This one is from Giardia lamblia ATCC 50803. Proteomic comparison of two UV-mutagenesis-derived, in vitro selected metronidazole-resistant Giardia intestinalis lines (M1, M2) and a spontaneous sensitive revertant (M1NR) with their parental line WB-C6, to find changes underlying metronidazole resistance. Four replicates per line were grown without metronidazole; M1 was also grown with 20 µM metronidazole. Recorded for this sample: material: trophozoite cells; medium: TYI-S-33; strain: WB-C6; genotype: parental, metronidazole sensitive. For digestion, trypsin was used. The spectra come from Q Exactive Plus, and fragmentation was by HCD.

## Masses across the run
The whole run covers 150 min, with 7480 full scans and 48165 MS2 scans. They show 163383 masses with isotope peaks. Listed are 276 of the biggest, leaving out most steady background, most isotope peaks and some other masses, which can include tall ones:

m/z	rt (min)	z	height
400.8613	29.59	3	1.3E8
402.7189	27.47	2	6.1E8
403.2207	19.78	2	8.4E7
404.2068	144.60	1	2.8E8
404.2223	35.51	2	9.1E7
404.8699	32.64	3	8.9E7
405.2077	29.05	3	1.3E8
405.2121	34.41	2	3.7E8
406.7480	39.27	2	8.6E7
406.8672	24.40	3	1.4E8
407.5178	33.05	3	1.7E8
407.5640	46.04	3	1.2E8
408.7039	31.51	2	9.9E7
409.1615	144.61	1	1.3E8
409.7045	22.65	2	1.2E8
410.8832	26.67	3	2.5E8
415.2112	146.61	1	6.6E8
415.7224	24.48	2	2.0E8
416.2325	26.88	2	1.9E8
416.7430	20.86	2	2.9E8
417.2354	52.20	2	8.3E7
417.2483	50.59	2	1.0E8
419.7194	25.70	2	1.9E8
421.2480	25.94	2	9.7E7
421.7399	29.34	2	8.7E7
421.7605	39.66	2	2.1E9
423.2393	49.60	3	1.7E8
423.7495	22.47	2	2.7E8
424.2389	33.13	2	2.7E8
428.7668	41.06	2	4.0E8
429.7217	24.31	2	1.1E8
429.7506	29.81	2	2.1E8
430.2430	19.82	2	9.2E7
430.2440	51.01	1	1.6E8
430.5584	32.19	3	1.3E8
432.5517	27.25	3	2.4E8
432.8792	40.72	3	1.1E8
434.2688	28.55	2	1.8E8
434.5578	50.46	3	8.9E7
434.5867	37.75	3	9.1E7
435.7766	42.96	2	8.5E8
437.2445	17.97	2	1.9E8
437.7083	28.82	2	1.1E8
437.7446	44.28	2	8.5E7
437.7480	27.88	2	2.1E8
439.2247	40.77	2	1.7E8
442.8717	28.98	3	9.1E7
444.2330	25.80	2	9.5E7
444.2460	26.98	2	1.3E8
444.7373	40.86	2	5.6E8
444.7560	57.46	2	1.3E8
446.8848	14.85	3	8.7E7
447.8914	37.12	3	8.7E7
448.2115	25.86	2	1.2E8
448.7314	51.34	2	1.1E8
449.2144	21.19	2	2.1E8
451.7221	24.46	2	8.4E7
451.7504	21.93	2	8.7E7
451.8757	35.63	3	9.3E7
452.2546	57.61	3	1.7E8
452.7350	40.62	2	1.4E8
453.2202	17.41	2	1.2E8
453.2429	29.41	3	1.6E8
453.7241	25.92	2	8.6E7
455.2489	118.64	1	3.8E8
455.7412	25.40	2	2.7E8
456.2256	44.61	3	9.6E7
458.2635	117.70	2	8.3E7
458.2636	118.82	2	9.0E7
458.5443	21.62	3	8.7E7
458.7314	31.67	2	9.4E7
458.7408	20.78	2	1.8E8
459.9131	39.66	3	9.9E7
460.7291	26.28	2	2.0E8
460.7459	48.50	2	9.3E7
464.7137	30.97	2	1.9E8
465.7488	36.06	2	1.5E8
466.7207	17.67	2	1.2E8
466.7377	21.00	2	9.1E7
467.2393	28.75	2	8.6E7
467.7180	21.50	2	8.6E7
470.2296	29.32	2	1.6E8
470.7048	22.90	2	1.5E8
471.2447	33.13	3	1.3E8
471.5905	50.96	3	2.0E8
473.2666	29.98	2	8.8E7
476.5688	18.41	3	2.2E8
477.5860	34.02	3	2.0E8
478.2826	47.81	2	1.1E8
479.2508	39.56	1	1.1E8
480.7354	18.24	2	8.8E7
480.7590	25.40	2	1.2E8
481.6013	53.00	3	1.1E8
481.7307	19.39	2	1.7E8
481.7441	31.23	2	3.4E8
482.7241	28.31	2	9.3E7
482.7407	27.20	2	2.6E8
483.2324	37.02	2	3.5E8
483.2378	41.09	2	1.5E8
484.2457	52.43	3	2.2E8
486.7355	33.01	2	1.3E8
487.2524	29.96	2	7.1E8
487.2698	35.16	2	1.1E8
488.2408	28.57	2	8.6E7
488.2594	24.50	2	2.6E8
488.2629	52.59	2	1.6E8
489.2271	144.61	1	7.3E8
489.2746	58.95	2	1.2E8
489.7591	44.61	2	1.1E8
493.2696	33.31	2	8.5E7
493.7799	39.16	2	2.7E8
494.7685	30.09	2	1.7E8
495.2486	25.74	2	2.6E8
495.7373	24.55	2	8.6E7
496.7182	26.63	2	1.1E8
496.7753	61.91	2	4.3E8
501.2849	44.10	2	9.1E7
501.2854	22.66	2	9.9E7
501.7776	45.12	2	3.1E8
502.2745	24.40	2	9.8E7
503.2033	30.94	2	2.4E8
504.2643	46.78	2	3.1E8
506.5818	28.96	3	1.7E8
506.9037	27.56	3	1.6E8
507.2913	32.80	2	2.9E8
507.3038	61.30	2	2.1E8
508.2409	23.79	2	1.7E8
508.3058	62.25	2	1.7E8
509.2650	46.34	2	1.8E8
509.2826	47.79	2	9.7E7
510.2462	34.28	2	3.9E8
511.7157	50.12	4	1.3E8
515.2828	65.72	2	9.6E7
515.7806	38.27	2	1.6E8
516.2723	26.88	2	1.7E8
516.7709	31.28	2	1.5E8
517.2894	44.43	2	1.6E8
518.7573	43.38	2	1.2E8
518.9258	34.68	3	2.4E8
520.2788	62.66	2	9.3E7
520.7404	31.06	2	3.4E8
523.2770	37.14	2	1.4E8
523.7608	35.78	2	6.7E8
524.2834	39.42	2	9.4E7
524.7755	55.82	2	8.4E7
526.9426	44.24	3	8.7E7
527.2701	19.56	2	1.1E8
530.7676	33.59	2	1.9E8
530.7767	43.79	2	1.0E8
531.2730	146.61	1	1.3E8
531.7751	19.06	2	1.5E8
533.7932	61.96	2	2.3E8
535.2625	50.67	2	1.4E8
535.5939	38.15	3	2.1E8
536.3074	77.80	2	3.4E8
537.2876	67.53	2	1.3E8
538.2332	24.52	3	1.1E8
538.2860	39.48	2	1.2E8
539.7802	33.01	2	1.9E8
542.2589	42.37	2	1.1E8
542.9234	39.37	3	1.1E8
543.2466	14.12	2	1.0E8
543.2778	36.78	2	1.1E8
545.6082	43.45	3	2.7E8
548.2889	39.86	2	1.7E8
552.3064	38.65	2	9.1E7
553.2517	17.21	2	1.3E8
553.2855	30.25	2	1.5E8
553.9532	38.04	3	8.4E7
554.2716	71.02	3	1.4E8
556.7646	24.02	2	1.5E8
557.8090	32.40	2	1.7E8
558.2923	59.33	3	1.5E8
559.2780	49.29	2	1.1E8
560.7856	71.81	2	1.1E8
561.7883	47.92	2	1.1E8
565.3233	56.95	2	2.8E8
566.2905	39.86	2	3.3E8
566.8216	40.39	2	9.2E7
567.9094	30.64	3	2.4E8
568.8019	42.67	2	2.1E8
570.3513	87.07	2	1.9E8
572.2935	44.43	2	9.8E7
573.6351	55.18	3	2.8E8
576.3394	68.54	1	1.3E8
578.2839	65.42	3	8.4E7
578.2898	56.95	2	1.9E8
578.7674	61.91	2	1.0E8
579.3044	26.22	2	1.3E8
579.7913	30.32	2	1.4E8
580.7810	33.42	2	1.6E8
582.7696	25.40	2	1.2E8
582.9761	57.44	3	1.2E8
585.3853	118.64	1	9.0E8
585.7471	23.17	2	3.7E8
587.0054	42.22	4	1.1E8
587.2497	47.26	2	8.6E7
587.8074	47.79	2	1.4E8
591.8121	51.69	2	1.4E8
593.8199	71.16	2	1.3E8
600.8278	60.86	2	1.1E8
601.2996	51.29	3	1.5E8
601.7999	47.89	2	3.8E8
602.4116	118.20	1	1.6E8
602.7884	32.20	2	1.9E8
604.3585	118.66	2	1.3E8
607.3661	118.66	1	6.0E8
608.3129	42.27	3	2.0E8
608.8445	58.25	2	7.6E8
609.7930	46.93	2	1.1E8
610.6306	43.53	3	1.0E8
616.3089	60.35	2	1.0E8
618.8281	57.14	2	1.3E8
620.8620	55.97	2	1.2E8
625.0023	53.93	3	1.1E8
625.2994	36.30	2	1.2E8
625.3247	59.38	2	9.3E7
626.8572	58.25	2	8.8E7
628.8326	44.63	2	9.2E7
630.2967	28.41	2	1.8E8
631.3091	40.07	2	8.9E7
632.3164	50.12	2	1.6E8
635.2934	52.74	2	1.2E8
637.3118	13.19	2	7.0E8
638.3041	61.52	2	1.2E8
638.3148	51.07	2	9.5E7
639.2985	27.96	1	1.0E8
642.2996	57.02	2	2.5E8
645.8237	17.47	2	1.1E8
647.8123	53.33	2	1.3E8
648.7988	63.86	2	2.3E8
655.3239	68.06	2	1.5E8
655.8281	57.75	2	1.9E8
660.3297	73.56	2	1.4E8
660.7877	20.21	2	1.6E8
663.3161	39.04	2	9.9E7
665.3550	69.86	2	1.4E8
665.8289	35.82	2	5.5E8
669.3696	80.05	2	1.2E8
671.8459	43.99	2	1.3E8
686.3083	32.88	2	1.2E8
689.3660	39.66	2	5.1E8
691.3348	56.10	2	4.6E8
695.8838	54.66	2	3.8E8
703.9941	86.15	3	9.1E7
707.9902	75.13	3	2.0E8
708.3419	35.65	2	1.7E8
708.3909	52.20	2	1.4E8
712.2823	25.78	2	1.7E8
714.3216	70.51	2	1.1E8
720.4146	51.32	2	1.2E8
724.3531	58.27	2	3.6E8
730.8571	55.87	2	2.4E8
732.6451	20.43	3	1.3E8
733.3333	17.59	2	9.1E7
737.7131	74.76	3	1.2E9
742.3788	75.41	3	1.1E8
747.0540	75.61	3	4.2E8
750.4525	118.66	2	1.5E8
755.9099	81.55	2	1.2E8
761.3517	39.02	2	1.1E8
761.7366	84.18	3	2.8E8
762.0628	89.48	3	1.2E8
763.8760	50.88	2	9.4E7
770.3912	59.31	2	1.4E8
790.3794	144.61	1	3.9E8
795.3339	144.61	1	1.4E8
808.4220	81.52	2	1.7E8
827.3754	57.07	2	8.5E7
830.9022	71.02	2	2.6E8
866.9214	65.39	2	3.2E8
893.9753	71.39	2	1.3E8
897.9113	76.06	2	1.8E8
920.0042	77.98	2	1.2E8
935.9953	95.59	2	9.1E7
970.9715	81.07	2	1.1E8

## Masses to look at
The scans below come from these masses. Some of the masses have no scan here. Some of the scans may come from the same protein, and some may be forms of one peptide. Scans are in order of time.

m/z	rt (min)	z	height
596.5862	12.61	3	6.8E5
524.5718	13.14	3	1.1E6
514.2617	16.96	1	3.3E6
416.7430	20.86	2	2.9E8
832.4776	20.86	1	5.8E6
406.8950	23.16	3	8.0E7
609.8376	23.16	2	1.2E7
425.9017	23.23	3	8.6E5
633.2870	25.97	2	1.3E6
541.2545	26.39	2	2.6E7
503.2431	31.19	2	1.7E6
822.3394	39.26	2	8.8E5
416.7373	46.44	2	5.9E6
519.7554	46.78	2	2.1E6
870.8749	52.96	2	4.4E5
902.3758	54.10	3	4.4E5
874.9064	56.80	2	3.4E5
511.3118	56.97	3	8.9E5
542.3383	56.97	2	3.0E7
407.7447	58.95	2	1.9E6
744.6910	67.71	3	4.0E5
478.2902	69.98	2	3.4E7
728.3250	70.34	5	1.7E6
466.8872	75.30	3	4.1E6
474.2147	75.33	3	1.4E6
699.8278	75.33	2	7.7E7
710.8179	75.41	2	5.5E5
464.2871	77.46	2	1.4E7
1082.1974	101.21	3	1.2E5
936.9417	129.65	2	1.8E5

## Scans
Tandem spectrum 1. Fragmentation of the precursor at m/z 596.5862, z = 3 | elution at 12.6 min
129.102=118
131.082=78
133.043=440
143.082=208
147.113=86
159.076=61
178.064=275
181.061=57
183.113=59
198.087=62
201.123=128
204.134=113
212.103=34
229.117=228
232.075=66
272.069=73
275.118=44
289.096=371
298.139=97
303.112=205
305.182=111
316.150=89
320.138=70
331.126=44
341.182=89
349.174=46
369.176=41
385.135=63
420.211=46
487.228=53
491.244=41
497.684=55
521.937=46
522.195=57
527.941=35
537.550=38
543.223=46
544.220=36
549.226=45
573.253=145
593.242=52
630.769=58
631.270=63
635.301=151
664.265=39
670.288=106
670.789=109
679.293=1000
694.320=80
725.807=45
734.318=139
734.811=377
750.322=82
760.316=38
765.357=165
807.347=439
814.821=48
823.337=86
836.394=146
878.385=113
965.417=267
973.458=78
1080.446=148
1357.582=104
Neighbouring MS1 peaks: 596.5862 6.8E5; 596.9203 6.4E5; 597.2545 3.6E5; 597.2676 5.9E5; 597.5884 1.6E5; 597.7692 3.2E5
Putative IDs:
#1 AAC(+57.02)QPDGDHAATC(+57.02)QTGK, confident
Source protein: VSP (GL50803_0050259, A0A644F8E1)
Fragment matches: y1-H2O (129.102) | int TG-CO (131.082) | immonium C(cam) (133.043) | b2 (143.082) | y1 (147.113) | int TG (159.076) | y2 (204.134) | int AC(+57.02) (232.075) | a3 (275.118) | int C(+57.02)Q (289.096) | b3 (303.112) | y3 (305.182) | int PDGD (385.135) | y9(2+) (487.228) | int PDGDH (522.195) | y15(3+) (549.226) | y11(2+) (573.253) | y12(2+) (630.769) | y12(2+) isotope (631.270) | y13-H2O(2+) (670.288) | y13-H2O(2+) isotope (670.789) | y13(2+) (679.293) | y6 (694.320) | y14-H2O(2+) (734.318) | y14-NH3(2+) (734.811) | y7 (765.357) | y15-NH3(2+) (814.821) | y15(2+) (823.337) | y8 (836.394) | y9 (973.458) | y13 (1357.582)

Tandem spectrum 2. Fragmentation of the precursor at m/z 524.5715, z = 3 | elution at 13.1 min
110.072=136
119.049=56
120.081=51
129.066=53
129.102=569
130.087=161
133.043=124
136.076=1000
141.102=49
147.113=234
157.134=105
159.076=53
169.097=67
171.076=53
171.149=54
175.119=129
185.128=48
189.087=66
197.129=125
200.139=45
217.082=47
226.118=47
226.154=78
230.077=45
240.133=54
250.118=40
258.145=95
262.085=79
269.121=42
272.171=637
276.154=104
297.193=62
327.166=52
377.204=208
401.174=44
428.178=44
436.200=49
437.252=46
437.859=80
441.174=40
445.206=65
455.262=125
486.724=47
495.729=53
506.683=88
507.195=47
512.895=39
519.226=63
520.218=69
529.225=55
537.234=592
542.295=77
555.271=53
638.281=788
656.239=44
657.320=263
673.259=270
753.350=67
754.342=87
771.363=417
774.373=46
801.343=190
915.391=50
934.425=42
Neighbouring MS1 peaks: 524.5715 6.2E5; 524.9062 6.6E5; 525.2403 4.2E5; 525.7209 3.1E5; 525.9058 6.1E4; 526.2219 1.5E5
Putative IDs:
#1 KPAGTSDNYTC(+57.02)TEK, confident
Source protein: VSP (GL50803_0050259, A0A644F8E1)
Fragment matches: int AG (129.066) | y1-H2O (129.102) | y1-NH3 (130.087) | immonium C(cam) (133.043) | immonium Y (136.076) | y1 (147.113) | int GT (159.076) | b4-NH3(2+) (169.097) | int TS-H2O (171.076) | int TS (189.087) | int PAG (226.118) | b2 (226.154) | int DN (230.077) | y2-H2O (258.145) | int TC(+57.02) (262.085) | y4(2+) (269.121) | y2 (276.154) | b3 (297.193) | int PAGT (327.166) | y3 (377.204) | y6(2+) (401.174) | b5-H2O (437.252) | b5 (455.262) | y8-NH3(2+) (507.195) | y4-H2O (519.226) | int PAGTSD (529.225) | y4 (537.234) | b6 (542.295) | y5 (638.281) | b7 (657.320) | b8-H2O (753.350) | b8-NH3 (754.342) | b8 (771.363) | y6 (801.343) | y7 (915.391) | b9 (934.425)

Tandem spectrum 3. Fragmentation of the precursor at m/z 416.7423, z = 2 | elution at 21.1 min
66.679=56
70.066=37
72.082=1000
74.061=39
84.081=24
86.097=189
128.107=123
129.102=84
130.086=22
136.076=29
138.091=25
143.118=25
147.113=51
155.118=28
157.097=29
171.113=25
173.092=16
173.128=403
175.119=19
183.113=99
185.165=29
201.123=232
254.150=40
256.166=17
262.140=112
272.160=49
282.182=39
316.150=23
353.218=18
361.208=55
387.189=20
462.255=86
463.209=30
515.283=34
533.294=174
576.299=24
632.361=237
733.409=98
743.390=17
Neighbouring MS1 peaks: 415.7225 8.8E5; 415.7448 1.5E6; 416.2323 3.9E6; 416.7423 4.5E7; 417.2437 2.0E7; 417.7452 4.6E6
Putative IDs:
#1 VTVATVDK, confident
Source protein: Thioredoxin (GL50803_003910, A8B5E9)
Fragment matches: immonium V (72.082) | immonium T (74.061) | immonium K-NH3 (84.081) | y1-H2O (129.102) | y1-NH3 (130.086) | int VA-CO (143.118) | y1 (147.113) | int VA (171.113) | int AT (173.092) | a2 (173.128) | b2-H2O (183.113) | b2 (201.123) | int TVA-H2O (254.150) | y2 (262.140) | int TVA (272.160) | b3-H2O (282.182) | int TVD (316.150) | b4-H2O (353.218) | y3 (361.208) | int ATVD (387.189) | y4 (462.255) | y5-H2O (515.283) | y5 (533.294) | y6 (632.361) | y7 (733.409)

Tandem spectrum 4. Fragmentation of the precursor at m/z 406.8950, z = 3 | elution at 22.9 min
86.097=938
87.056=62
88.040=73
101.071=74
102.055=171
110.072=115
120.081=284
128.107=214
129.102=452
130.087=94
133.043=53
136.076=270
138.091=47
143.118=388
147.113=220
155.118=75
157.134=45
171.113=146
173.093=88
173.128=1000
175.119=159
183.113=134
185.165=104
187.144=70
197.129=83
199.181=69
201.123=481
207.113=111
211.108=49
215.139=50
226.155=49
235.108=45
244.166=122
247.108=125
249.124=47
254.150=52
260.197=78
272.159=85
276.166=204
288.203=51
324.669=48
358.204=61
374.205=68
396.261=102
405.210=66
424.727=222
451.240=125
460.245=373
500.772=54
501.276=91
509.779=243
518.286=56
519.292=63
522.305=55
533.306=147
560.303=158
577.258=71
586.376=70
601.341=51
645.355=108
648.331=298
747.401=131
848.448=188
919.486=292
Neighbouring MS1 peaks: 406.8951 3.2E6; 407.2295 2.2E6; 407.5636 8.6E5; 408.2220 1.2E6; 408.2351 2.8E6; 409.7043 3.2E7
Compared with scan 3, this peptide measures about 386.19 Da heavier. The peaks in common include scan 3's b2. Moved by the same mass: scan 3's y1 to 533.306 (y4 here), y2 to 648.331 (y5 here), y3 to 747.401 (y6 here), y4 to 848.448 (y7 here), y5 to 919.486 (y8 here).
Putative IDs:
#1 VTVATVDKETR, confident
Source protein: Thioredoxin (GL50803_003910, A8B5E9)
Fragment matches: immonium D (88.040) | immonium E (102.055) | int VA-CO (143.118) | int VA (171.113) | int AT (173.093) | a2 (173.128) | y1 (175.119) | b2-H2O (183.113) | b2 (201.123) | int TVA-H2O (254.150) | int TVA (272.159) | y2 (276.166) | y5(2+) (324.669) | y6(2+) (374.205) | y3 (405.210) | y7(2+) (424.727) | y8-H2O(2+) (451.240) | y8(2+) (460.245) | y9-H2O(2+) (500.772) | y9(2+) (509.779) | y4 (533.306) | y10(2+) (560.303) | y5 (648.331) | y6 (747.401) | y7 (848.448) | y8 (919.486)

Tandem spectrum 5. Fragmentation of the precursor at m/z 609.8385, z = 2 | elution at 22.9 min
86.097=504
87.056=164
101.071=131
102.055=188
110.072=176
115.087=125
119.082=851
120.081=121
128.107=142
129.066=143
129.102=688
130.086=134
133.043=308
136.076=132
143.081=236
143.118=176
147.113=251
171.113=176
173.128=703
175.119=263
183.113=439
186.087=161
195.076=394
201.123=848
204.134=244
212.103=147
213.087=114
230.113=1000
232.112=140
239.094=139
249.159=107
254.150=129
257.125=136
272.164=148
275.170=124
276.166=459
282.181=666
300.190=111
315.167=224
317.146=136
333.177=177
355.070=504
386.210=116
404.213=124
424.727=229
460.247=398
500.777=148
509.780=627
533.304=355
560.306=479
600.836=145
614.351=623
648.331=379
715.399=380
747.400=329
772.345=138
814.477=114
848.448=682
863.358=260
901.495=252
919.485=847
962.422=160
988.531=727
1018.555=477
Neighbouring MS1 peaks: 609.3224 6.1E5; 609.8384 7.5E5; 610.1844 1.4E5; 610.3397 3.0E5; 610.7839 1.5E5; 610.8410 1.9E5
The same neutral mass as scan 4, in a different charge state and at about the same time. Recurring here: that scan's y5, y6, y7, y7(2+), y8, y8(2+), y9(2+) and y10(2+).
Putative IDs:
#1 VTVATVDKETR, confident
Source protein: Thioredoxin (GL50803_003910, A8B5E9)
Fragment matches: immonium E (102.055) | int VA-CO (143.118) | int VA (171.113) | a2 (173.128) | y1 (175.119) | b2-H2O (183.113) | b2 (201.123) | y2 (276.166) | b3-H2O (282.181) | b3 (300.190) | y7(2+) (424.727) | y8(2+) (460.247) | y9-H2O(2+) (500.777) | y9(2+) (509.780) | y4 (533.304) | y10(2+) (560.306) | parent-H2O(2+) (600.836) | y5 (648.331) | y6 (747.400) | y7 (848.448) | y8 (919.485) | y9 (1018.555)

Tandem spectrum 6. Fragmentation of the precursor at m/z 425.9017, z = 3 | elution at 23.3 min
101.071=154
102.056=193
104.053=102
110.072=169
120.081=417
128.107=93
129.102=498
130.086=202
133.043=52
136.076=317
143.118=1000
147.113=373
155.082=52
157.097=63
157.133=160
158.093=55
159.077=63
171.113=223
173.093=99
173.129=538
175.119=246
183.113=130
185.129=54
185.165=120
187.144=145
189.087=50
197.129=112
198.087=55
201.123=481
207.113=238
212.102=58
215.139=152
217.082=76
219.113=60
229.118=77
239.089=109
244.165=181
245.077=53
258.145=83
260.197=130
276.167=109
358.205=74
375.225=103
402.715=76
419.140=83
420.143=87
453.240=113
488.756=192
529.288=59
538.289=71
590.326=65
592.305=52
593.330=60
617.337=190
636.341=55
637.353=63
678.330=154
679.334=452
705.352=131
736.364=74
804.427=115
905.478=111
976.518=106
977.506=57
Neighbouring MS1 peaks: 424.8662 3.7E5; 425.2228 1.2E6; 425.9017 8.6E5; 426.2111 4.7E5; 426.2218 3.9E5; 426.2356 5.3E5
Against scan 4, this peptide measures about 57.02 Da heavier. Shared peaks include that scan's b2, y1 and y2. Moved by the same mass, divided by the ion's charge: that scan's y4 to 590.326, y5 to 705.352, y6 to 804.427, y6(2+) to 402.715, y7 to 905.478.
Putative IDs:
#1 VTVATVDKE(+57.02)TR, possible
#2 VTVATVDK(+57.02)ETR, unlikely
The peaks do not settle the modification site.
Source protein: Thioredoxin (GL50803_003910, A8B5E9), if the peptide is right
Fragment matches (best match): y1-NH3 (158.093) | a2 (173.129) | y1 (175.119) | b2-H2O (183.113) | b2 (201.123) | y2 (276.167) | y6(2+) (402.715) | y7(2+) (453.240) | y8(2+) (488.756) | y9-H2O(2+) (529.288) | y9(2+) (538.289) | y4 (590.326) | y5 (705.352) | y6 (804.427) | y7 (905.478) | y8 (976.518)

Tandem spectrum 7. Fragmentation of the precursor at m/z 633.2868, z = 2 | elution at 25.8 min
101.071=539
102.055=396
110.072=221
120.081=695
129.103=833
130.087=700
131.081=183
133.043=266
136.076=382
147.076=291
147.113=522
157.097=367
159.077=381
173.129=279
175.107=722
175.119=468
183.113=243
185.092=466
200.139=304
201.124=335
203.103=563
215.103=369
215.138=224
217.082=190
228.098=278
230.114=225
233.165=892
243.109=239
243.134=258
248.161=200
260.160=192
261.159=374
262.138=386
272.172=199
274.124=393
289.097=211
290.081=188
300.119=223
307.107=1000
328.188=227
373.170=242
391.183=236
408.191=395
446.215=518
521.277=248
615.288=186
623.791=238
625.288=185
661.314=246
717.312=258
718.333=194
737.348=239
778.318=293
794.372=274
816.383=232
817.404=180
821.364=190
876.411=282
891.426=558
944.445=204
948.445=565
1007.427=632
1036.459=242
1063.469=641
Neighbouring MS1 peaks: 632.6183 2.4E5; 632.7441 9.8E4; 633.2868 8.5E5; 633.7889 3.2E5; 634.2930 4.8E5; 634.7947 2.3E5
Putative IDs:
#1 TTDGPGSEIC(+57.02)TK, confident
Source protein: VSP (GL50803_0050259, A0A644F8E1)
Fragment matches: immonium E (102.055) | y1-H2O (129.103) | y1-NH3 (130.087) | immonium C(cam) (133.043) | y1 (147.113) | a2 (175.107) | b2-H2O (185.092) | b2 (203.103) | y2 (248.161) | b3-H2O (300.119) | y3 (408.191) | y8(2+) (446.215) | y4 (521.277) | y6 (737.348) | y7 (794.372) | y8 (891.426) | y9 (948.445) | y10 (1063.469)

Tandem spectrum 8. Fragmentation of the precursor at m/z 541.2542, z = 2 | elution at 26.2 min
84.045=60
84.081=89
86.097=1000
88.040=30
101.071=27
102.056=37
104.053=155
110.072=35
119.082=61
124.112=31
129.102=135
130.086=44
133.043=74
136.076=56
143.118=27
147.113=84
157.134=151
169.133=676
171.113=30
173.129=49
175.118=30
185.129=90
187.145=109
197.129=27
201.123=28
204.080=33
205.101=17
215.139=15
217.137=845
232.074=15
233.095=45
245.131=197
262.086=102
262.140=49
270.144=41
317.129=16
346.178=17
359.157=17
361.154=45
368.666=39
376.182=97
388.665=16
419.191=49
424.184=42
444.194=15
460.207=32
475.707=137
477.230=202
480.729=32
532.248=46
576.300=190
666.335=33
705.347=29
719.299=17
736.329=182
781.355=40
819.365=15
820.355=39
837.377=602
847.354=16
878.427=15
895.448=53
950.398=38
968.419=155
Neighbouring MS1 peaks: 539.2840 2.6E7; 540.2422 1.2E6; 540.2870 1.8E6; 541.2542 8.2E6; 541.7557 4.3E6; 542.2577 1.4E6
Putative IDs:
#1 IMTC(+57.02)VTNDK, confident
Source protein: Thioredoxin (GL50803_003910, A8B5E9)
Fragment matches: immonium K-NH3 (84.081) | immonium L/I (86.097) | immonium D (88.040) | immonium M (104.053) | y1-H2O (129.102) | y1-NH3 (130.086) | immonium C(cam) (133.043) | y1 (147.113) | int VT-CO (173.129) | int VT (201.123) | int MT-CO (205.101) | a2 (217.137) | int MT (233.095) | b2 (245.131) | int TC(+57.02) (262.086) | y2 (262.140) | b3 (346.178) | y3-NH3 (359.157) | int TC(+57.02)V (361.154) | y6(2+) (368.666) | y3 (376.182) | y7(2+) (419.191) | y4-NH3 (460.207) | y8-H2O(2+) (475.707) | y4 (477.230) | parent-H2O(2+) (532.248) | y5 (576.300) | y6-NH3 (719.299) | y6 (736.329) | y7-H2O (819.365) | y7 (837.377) | y8-H2O (950.398) | y8 (968.419)

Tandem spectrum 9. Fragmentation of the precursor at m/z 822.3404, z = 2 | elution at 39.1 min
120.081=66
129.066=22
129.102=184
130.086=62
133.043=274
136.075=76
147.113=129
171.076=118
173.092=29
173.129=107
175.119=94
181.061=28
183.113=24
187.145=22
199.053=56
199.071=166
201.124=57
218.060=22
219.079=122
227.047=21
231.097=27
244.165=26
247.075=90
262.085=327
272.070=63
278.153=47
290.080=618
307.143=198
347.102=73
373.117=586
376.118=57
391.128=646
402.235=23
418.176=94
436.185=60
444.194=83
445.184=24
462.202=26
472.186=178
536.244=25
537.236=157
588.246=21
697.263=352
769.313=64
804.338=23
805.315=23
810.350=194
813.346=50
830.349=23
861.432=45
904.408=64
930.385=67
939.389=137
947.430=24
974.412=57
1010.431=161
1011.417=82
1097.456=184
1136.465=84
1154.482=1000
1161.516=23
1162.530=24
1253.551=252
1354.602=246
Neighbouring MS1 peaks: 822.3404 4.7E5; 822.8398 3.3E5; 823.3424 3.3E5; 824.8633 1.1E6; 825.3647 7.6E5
Putative IDs:
#1 C(+57.02)ETVGSAEIC(+57.02)TEC(+57.02)K, confident
Source protein: VSP (GL50803_0050259, A0A644F8E1)
Fragment matches: y1-H2O (129.102) | y1-NH3 (130.086) | a1 (133.043) | y1 (147.113) | int TV-CO (173.129) | int TV-H2O (183.113) | int TV (201.124) | int ET (231.097) | a2 (262.085) | b2-H2O (272.070) | b2 (290.080) | y2 (307.143) | b3-H2O (373.117) | b3 (391.128) | y3-H2O (418.176) | y3 (436.185) | b4-H2O (472.186) | y4 (537.236) | y5 (697.263) | y6 (810.350) | y7 (939.389) | y8 (1010.431) | y9 (1097.456) | y10-H2O (1136.465) | y10 (1154.482) | y11 (1253.551) | y12 (1354.602)

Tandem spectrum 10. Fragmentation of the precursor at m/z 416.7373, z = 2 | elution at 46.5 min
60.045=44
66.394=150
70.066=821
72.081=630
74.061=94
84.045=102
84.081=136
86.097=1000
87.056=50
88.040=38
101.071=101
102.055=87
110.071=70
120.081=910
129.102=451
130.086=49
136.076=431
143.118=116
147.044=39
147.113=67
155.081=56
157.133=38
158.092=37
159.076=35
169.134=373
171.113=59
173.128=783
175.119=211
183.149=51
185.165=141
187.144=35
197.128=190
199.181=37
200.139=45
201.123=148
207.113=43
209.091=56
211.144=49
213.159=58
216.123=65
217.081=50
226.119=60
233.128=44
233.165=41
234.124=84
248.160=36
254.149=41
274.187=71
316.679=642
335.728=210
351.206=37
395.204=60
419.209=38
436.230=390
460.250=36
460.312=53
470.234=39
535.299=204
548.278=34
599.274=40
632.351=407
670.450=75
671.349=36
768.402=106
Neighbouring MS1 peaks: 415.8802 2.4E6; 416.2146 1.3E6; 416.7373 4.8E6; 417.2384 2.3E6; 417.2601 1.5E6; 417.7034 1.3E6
Putative IDs:
#1 SIPVFNR, probable
Source protein: Thioredoxin (GL50803_003910, A8B5E9)
Fragment matches: a1 (60.045) | immonium P (70.066) | immonium V (72.081) | immonium L/I (86.097) | immonium N (87.056) | immonium F (120.081) | y1-NH3 (158.092) | int PV-CO (169.134) | a2 (173.128) | y1 (175.119) | int IP-CO (183.149) | int PV (197.128) | b2 (201.123) | int IP (211.144) | y5(2+) (316.679) | y3 (436.230) | y4 (535.299) | y5 (632.351)

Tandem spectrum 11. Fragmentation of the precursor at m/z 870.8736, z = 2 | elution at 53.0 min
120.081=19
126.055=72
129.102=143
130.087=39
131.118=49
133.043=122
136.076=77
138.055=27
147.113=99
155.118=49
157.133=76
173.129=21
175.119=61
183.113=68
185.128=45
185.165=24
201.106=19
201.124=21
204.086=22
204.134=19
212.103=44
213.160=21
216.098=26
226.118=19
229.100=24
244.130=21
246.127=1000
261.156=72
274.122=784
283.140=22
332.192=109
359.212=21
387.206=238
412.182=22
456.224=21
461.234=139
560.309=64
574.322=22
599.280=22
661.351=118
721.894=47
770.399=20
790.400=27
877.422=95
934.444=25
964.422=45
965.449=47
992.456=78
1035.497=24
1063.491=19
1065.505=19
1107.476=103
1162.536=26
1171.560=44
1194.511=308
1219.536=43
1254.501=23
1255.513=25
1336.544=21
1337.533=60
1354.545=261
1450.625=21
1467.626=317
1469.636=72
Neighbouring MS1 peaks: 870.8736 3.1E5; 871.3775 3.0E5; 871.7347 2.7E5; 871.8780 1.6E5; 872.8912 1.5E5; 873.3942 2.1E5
Putative IDs:
#1 C(+57.02)ILC(+57.02)SDDSESLEANK, confident
Source protein: VSP (GL50803_0050259, A0A644F8E1)
Fragment matches: y1-H2O (129.102) | y1-NH3 (130.087) | a1 (133.043) | y1 (147.113) | int SL-CO (173.129) | int SL-H2O (183.113) | int SL (201.124) | y2-NH3 (244.130) | a2 (246.127) | y2 (261.156) | b2 (274.122) | y3 (332.192) | a3 (359.212) | b3 (387.206) | y4 (461.234) | y5 (574.322) | y6 (661.351) | y7 (790.400) | y8 (877.422) | y9 (992.456) | y10 (1107.476) | y11 (1194.511) | y12 (1354.545) | y13 (1467.626)

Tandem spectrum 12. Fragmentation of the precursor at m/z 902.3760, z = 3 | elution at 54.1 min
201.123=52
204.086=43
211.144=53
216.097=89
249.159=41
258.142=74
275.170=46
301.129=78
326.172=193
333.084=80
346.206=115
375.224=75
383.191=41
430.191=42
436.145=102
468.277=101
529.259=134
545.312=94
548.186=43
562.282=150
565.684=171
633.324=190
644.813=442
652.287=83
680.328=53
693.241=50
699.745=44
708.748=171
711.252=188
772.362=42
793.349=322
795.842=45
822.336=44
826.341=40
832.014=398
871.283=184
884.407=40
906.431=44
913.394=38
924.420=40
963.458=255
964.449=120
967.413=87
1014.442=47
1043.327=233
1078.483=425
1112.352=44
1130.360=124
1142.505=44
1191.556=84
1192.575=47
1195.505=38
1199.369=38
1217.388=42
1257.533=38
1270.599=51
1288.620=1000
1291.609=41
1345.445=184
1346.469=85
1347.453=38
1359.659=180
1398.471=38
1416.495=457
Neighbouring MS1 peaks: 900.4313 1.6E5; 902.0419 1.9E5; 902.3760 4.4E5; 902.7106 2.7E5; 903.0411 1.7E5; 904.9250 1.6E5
Putative IDs:
#1 HYC(+57.02)SYC(+57.02)GDSSQAPIDGLC(+57.02)ASEAQK picked at isotope +1, confident
Source protein: VSP (GL50803_0050259, A0A644F8E1)
Fragment matches: int PI (211.144) | int SQ (216.097) | y2-NH3 (258.142) | y2 (275.170) | b2 (301.129) | int PID (326.172) | int C(+57.02)GD (333.084) | y3 (346.206) | int PIDG (383.191) | b6(2+) (436.145) | b4 (548.186) | y5 (562.282) | b9(2+) (565.684) | y6 (633.324) | y12(2+) (644.813) | y13(2+) (680.328) | b5-H2O (693.241) | b12-H2O(2+) (699.745) | b12(2+) (708.748) | b5 (711.252) | y7 (793.349) | b6 (871.283) | y8 (906.431) | y9 (963.458) | b8 (1043.327) | y10 (1078.483) | b9-H2O (1112.352) | b9 (1130.360) | y11 (1191.556) | b10-H2O (1199.369) | b10 (1217.388) | y12-H2O (1270.599) | y12 (1288.620) | b11 (1345.445) | y13 (1359.659) | b12-H2O (1398.471) | b12 (1416.495)

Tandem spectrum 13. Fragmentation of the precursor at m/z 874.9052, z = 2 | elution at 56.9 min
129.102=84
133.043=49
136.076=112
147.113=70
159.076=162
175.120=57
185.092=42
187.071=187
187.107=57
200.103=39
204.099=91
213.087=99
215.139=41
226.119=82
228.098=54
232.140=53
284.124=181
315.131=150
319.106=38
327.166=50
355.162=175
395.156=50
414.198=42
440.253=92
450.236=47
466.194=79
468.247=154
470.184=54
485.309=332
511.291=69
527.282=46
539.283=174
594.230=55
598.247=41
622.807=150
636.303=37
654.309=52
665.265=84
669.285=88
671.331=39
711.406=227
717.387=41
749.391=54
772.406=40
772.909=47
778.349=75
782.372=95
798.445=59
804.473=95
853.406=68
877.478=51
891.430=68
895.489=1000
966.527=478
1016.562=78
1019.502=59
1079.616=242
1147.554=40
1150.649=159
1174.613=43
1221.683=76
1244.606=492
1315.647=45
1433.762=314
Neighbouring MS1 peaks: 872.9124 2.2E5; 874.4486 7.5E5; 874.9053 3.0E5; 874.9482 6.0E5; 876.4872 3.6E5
Putative IDs:
#1 SVSC(+57.02)APGAQILAC(+57.02)SDGR, confident
Source protein: G beta-like protein GBL (GL50803_0017353, A0A644F6K5)
Fragment matches: immonium C(cam) (133.043) | y1 (175.120) | b2 (187.107) | y2 (232.140) | y5 (594.230) | y12(2+) (622.807) | y6 (665.265) | y7 (778.349) | y8 (891.430) | y9 (1019.502) | y11 (1147.554) | y12 (1244.606) | y13 (1315.647)

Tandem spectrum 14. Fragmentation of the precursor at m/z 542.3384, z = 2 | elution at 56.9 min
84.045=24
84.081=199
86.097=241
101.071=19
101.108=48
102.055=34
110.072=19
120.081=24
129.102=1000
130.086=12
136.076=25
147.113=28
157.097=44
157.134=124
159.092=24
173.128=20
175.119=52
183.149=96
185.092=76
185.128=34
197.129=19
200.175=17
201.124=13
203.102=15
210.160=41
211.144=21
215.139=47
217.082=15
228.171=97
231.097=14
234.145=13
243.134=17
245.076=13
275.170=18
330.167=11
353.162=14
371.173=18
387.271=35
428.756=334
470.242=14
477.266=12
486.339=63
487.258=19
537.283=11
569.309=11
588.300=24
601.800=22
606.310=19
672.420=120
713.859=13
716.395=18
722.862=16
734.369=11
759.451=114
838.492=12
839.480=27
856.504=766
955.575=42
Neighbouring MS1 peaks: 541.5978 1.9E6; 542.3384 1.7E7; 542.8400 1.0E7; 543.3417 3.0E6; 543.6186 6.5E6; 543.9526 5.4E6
Putative IDs:
#1 KVPSWVVLR, confident
Source protein: Thioredoxin (GL50803_003910, A8B5E9)
Fragment matches: immonium K-NH3 (84.081) | immonium L/I (86.097) | a1 (101.108) | int PS-CO (157.097) | immonium W (159.092) | y1 (175.119) | int PS (185.092) | int VP (197.129) | a2 (200.175) | b2-H2O (210.160) | b2-NH3 (211.144) | b2 (228.171) | int PSW-H2O (353.162) | int PSW (371.173) | y3 (387.271) | y7(2+) (428.756) | int VPSW (470.242) | y4 (486.339) | int PSWVV (569.309) | y5 (672.420) | y6 (759.451) | y7-H2O (838.492) | y7-NH3 (839.480) | y7 (856.504) | y8 (955.575)

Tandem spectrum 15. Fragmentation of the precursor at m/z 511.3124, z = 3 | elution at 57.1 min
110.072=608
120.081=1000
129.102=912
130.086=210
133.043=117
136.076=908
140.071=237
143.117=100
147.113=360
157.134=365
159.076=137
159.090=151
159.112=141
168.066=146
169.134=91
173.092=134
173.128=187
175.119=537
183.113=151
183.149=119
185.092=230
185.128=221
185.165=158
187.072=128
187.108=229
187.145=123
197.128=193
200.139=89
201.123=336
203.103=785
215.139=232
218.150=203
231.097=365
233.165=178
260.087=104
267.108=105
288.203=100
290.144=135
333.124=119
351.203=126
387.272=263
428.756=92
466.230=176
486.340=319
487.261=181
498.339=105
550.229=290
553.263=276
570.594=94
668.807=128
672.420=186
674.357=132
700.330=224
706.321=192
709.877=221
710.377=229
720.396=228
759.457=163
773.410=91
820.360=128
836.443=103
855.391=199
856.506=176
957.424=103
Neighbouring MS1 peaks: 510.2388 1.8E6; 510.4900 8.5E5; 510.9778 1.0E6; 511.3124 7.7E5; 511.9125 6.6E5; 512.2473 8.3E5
Putative IDs:
#1 YGVKKVPSWVVLR picked at isotope +1, confident
Source protein: Thioredoxin (GL50803_003910, A8B5E9)
Fragment matches: immonium Y (136.076) | immonium W (159.090) | y1 (175.119) | y2 (288.203) | y3 (387.272) | y7(2+) (428.756) | y4 (486.340) | y5 (672.420) | y6 (759.457) | y7 (856.506)

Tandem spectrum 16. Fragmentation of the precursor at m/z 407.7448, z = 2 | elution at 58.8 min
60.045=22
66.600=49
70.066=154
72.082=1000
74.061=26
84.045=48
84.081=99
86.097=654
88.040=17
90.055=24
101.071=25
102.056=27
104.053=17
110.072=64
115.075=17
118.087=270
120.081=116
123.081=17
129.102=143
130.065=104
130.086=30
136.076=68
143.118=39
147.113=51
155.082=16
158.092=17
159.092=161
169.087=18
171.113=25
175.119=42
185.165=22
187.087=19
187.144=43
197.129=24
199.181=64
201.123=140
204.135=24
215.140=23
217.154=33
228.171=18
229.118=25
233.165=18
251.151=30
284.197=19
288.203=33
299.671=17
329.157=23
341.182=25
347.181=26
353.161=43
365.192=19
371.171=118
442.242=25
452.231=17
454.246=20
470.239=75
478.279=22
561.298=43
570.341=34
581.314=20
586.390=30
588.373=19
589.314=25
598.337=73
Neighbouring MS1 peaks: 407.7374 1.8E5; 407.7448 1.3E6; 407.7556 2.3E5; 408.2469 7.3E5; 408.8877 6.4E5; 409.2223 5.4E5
Putative IDs: unknown

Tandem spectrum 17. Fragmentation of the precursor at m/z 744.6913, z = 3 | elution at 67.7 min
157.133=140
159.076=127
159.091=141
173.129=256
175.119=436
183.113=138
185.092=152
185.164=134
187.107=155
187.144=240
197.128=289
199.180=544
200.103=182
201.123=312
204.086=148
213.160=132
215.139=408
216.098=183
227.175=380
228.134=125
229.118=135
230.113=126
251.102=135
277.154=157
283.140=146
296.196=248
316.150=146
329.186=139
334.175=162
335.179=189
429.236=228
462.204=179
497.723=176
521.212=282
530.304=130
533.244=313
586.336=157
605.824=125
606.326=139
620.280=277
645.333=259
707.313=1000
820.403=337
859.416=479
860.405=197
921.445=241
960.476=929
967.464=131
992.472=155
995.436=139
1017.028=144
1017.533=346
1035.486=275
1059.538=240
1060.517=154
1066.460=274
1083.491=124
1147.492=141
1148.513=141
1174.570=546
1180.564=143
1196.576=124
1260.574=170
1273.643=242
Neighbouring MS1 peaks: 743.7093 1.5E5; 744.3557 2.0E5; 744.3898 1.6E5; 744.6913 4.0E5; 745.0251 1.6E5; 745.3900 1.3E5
Putative IDs:
#1 QTSC(+57.02)IVHDAALNTLSVAC(+57.02)DR picked at isotope +1, probable
Source protein: G beta-like protein GBL (GL50803_0017353, A0A644F6K5)
Fragment matches: y1 (175.119) | b2 (230.113) | b8-H2O(2+) (462.204) | b9-H2O(2+) (497.723) | y4 (521.212) | b10-H2O(2+) (533.244) | y5 (620.280) | y6 (707.313) | y7 (820.403) | y8 (921.445) | y18-H2O(2+) (992.472) | y9 (1035.486) | b10-NH3 (1066.460) | b10 (1083.491) | b11 (1196.576)

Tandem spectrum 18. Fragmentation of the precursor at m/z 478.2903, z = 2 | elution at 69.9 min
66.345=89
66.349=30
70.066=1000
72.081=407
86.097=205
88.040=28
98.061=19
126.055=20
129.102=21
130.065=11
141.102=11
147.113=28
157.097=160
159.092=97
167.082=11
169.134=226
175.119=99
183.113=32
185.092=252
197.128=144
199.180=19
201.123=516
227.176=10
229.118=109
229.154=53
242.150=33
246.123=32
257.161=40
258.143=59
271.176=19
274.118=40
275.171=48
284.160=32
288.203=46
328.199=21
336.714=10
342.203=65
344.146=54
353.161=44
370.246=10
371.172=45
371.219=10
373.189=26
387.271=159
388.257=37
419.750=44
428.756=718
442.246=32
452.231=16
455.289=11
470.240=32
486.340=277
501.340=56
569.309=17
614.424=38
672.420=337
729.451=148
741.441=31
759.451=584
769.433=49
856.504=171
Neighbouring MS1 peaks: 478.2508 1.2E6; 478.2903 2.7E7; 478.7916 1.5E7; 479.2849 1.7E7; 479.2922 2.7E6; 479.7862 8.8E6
Compared with scan 14, this peptide measures about 128.10 Da lighter. Recurring here: scan 14's y1, y3, y4, y5, y6, y7 and y7(2+).
Putative IDs:
#1 VPSWVVLR, confident
Source protein: Thioredoxin (GL50803_003910, A8B5E9)
Fragment matches: immonium P (70.066) | immonium V (72.081) | immonium L/I (86.097) | int PS-CO (157.097) | immonium W (159.092) | int PS-H2O (167.082) | a2 (169.134) | y1 (175.119) | int PS (185.092) | b2 (197.128) | int SW-CO (246.123) | y2-NH3 (271.176) | int SW (274.118) | b3 (284.160) | y2 (288.203) | y5-NH3(2+) (328.199) | y5(2+) (336.714) | int PSW-H2O (353.161) | y3-NH3 (370.246) | int PSW (371.172) | int SWV (373.189) | y3 (387.271) | y7-H2O(2+) (419.750) | y7(2+) (428.756) | a4 (442.246) | b4-H2O (452.231) | b4 (470.240) | y4 (486.340) | b5 (569.309) | y5 (672.420) | y6-H2O (741.441) | y6 (759.451) | y7 (856.504)

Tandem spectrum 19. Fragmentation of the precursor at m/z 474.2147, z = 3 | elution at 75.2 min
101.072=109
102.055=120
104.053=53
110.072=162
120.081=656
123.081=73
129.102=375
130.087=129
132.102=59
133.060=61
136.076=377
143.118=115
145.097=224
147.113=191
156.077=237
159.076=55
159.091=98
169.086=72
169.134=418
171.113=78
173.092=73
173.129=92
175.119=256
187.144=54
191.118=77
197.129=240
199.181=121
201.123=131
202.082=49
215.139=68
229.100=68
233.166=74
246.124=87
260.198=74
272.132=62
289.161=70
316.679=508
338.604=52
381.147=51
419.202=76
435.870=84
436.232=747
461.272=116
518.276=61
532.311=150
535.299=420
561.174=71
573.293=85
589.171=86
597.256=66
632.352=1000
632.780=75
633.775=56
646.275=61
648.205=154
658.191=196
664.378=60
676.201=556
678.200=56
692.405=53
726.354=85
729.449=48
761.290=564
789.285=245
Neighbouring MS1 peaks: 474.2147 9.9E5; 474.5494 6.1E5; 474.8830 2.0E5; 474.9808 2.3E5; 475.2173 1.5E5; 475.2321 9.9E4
Relative to scan 10, this peptide measures about 588.16 Da heavier. Recurring here: that scan's y1, y3, y4, y5 and y5(2+). Shifted by that mass: that scan's b2 to 789.285 (b6 here).
Putative IDs:
#1 DC(+57.02)QYSIPVFNR, carrying a sodium ion in place of a proton (+21.982 Da) at an undetermined site, probable
Source protein: Thioredoxin (GL50803_003910, A8B5E9)
Fragment matches: immonium Q (101.072) | immonium F (120.081) | immonium Y (136.076) | int PV-CO (169.134) | int SI-CO (173.129) | y1 (175.119) | int PV (197.129) | int SI (201.123) | y2-NH3 (272.132) | y2 (289.161) | y5(2+) (316.679) | y3-NH3 (419.202) | y3 (436.232) | y4-NH3 (518.276) | y4 (535.299) | a4 (561.174) | b4 (589.171) | y5 (632.352) | a5 (648.205) | b5-H2O (658.191) | b5 (676.201) | a6 (761.290) | b6 (789.285)

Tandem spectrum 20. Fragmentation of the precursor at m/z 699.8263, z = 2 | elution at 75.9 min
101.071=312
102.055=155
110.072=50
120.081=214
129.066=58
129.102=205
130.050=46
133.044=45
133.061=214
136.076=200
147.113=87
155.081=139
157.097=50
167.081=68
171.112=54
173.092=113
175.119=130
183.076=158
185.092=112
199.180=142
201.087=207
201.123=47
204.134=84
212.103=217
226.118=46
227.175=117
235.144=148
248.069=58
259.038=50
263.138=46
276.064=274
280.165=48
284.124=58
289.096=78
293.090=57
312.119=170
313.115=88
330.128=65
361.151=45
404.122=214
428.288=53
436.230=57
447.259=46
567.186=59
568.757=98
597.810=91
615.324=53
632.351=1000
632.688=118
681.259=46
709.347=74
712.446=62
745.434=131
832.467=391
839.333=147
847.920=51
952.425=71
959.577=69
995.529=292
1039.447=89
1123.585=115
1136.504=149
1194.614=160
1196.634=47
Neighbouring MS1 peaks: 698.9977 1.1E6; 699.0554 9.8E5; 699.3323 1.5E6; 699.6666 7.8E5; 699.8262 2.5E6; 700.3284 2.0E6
Relative to scan 19, the neutral mass is about 21.98 Da lighter. Shared peaks include scan 19's y1, y3 and y5. Shifted by that mass: that scan's b4 to 567.186.
Putative IDs:
#1 DC(+57.02)QYSIPVFNR, confident
Source protein: Thioredoxin (GL50803_003910, A8B5E9)
Fragment matches: immonium Q (101.071) | immonium F (120.081) | immonium C(cam) (133.044) | immonium Y (136.076) | y1 (175.119) | a2 (248.069) | b2 (276.064) | b3 (404.122) | y3 (436.230) | b4 (567.186) | y5-NH3 (615.324) | y5 (632.351) | y6 (745.434) | y7 (832.467) | y8 (995.529) | y9 (1123.585)

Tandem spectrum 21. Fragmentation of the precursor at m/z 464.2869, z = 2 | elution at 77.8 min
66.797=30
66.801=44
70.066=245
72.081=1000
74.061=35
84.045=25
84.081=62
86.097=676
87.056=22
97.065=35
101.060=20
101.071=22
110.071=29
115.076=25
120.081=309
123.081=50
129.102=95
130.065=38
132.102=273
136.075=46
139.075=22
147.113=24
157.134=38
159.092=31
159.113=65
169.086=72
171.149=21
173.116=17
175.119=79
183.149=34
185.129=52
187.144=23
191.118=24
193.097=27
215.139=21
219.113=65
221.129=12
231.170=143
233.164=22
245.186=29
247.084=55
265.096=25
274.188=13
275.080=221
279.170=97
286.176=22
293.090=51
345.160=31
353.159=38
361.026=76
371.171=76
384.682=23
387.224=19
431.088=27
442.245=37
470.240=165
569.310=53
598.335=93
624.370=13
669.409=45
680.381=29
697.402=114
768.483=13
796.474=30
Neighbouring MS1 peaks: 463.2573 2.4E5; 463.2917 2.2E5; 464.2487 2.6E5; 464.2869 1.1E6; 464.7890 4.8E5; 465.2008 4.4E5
Putative IDs: no reliable match

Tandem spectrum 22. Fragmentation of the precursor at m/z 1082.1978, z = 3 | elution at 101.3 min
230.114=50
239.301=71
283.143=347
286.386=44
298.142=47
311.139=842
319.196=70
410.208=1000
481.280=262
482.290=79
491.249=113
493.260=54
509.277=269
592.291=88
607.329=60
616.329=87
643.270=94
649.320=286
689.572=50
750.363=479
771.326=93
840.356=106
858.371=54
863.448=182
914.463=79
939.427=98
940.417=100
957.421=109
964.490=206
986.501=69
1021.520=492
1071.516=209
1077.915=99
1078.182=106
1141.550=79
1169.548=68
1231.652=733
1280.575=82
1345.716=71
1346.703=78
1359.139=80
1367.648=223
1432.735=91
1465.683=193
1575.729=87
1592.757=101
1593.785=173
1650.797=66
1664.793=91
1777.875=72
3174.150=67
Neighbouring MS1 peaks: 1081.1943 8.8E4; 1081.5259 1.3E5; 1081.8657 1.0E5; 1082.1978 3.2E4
Putative IDs:
#1 YFVVPGASNTDQSVLAC(+57.02)SNPLGTLTGTGDTAK picked at isotope +3, probable
#2 YFVVPGASN(+0.98)TDQSVLAC(+57.02)SNPLGTLTGTGDTAK picked at isotope +2, unlikely
A deamidated peptide is hard to tell from a heavier isotope of the unmodified one.
Source protein: VSP (GL50803_0050259, A0A644F8E1)
Fragment matches (best match): a2 (283.143) | b2 (311.139) | y3 (319.196) | b3 (410.208) | a4 (481.280) | y5 (491.249) | b4 (509.277) | y6 (592.291) | y13-H2O(2+) (607.329) | y13(2+) (616.329) | y7 (649.320) | y8 (750.363) | y9 (863.448) | y10 (964.490) | y11 (1021.520) | y13 (1231.652) | y14 (1345.716) | y15 (1432.735) | b14 (1465.683) | y16-NH3 (1575.729) | y16 (1592.757)

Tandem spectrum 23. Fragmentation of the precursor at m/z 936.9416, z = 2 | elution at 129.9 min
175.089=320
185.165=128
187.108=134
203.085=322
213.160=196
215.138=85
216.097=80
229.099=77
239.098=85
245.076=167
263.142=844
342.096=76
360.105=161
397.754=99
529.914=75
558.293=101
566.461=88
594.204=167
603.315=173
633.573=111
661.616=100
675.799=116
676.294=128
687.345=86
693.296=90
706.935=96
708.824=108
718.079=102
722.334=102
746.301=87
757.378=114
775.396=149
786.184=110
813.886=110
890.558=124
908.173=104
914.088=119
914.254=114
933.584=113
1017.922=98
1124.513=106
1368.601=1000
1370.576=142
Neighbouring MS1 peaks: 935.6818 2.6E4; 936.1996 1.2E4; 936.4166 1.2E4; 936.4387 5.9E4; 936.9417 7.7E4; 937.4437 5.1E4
Putative IDs:
#1 IVENFTASFDEDVAAML picked at isotope +1, probable
Source protein: Thioredoxin (GL50803_003910, A8B5E9)
Fragment matches: int AM-CO (175.089) | a2 (185.165) | int AM (203.085) | b2 (213.160) | int DE (245.076) | y2 (263.142) | int DED-H2O (342.096) | int DED (360.105) | b5 (603.315) | b6-NH3 (687.345) | b7-H2O (757.378) | b7 (775.396) | b10 (1124.513) | b12 (1368.601)

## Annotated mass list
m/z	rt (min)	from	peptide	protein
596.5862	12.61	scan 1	AAC(+57.02)QPDGDHAATC(+57.02)QTGK	VSP (A0A644F8E1)
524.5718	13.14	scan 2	KPAGTSDNYTC(+57.02)TEK	VSP (A0A644F8E1)
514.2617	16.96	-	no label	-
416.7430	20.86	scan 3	VTVATVDK	Thioredoxin (A8B5E9)
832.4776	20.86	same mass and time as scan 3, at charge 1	VTVATVDK	Thioredoxin (A8B5E9)
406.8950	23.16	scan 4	VTVATVDKETR	Thioredoxin (A8B5E9)
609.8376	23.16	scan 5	VTVATVDKETR	Thioredoxin (A8B5E9)
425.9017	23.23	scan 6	VTVATVDKE(+57.02)TR (uncertain)	Thioredoxin (A8B5E9), if the peptide is right
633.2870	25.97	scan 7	TTDGPGSEIC(+57.02)TK	VSP (A0A644F8E1)
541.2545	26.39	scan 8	IMTC(+57.02)VTNDK	Thioredoxin (A8B5E9)
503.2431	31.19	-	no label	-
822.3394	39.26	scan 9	C(+57.02)ETVGSAEIC(+57.02)TEC(+57.02)K	VSP (A0A644F8E1)
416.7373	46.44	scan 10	SIPVFNR	Thioredoxin (A8B5E9)
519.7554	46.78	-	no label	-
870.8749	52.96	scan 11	C(+57.02)ILC(+57.02)SDDSESLEANK	VSP (A0A644F8E1)
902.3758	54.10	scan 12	HYC(+57.02)SYC(+57.02)GDSSQAPIDGLC(+57.02)ASEAQK picked at isotope +1	VSP (A0A644F8E1)
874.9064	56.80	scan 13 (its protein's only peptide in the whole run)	SVSC(+57.02)APGAQILAC(+57.02)SDGR	G beta-like protein GBL (A0A644F6K5) (rests on one peptide)
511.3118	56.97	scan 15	YGVKKVPSWVVLR picked at isotope +1	Thioredoxin (A8B5E9)
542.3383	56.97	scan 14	KVPSWVVLR	Thioredoxin (A8B5E9)
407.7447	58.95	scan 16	no label	-
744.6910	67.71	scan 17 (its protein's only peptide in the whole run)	QTSC(+57.02)IVHDAALNTLSVAC(+57.02)DR picked at isotope +1	G beta-like protein GBL (A0A644F6K5) (rests on one peptide)
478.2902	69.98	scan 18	VPSWVVLR	Thioredoxin (A8B5E9)
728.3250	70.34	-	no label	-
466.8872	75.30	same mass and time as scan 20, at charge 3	DC(+57.02)QYSIPVFNR	Thioredoxin (A8B5E9)
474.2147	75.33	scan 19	DC(+57.02)QYSIPVFNR with a sodium ion in place of a proton (+21.982 Da) (unlocalised)	Thioredoxin (A8B5E9)
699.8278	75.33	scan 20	DC(+57.02)QYSIPVFNR	Thioredoxin (A8B5E9)
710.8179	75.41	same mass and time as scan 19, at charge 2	DC(+57.02)QYSIPVFNR with a sodium ion in place of a proton (+21.982 Da) (unlocalised)	Thioredoxin (A8B5E9)
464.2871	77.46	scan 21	no label	-
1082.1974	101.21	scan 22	YFVVPGASNTDQSVLAC(+57.02)SNPLGTLTGTGDTAK picked at isotope +3	VSP (A0A644F8E1)
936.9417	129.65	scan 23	IVENFTASFDEDVAAML picked at isotope +1	Thioredoxin (A8B5E9)

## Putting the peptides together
- Scans 1, 2, 7, 9, 11, 12 and 22: 7 peptides of VSP (GL50803_0050259, A0A644F8E1). These scans cover residues 15-45, 100-111, 305-319, 424-437, 465-488 and 541-572 of its 689 residues.
- Scans 3, 4, 5, 8, 10, 14, 15, 18, 19, 20 and 23: 9 peptides of Thioredoxin (GL50803_003910, A8B5E9). These scans cover residues 45-64, 67-77, 87-99 and 107-123 of its 123 residues. Scan 6 may belong here too.
- Scans 13 and 17: 2 peptides of G beta-like protein GBL (GL50803_0017353, A0A644F6K5). These scans cover residues 109-128 and 169-185 of its 316 residues.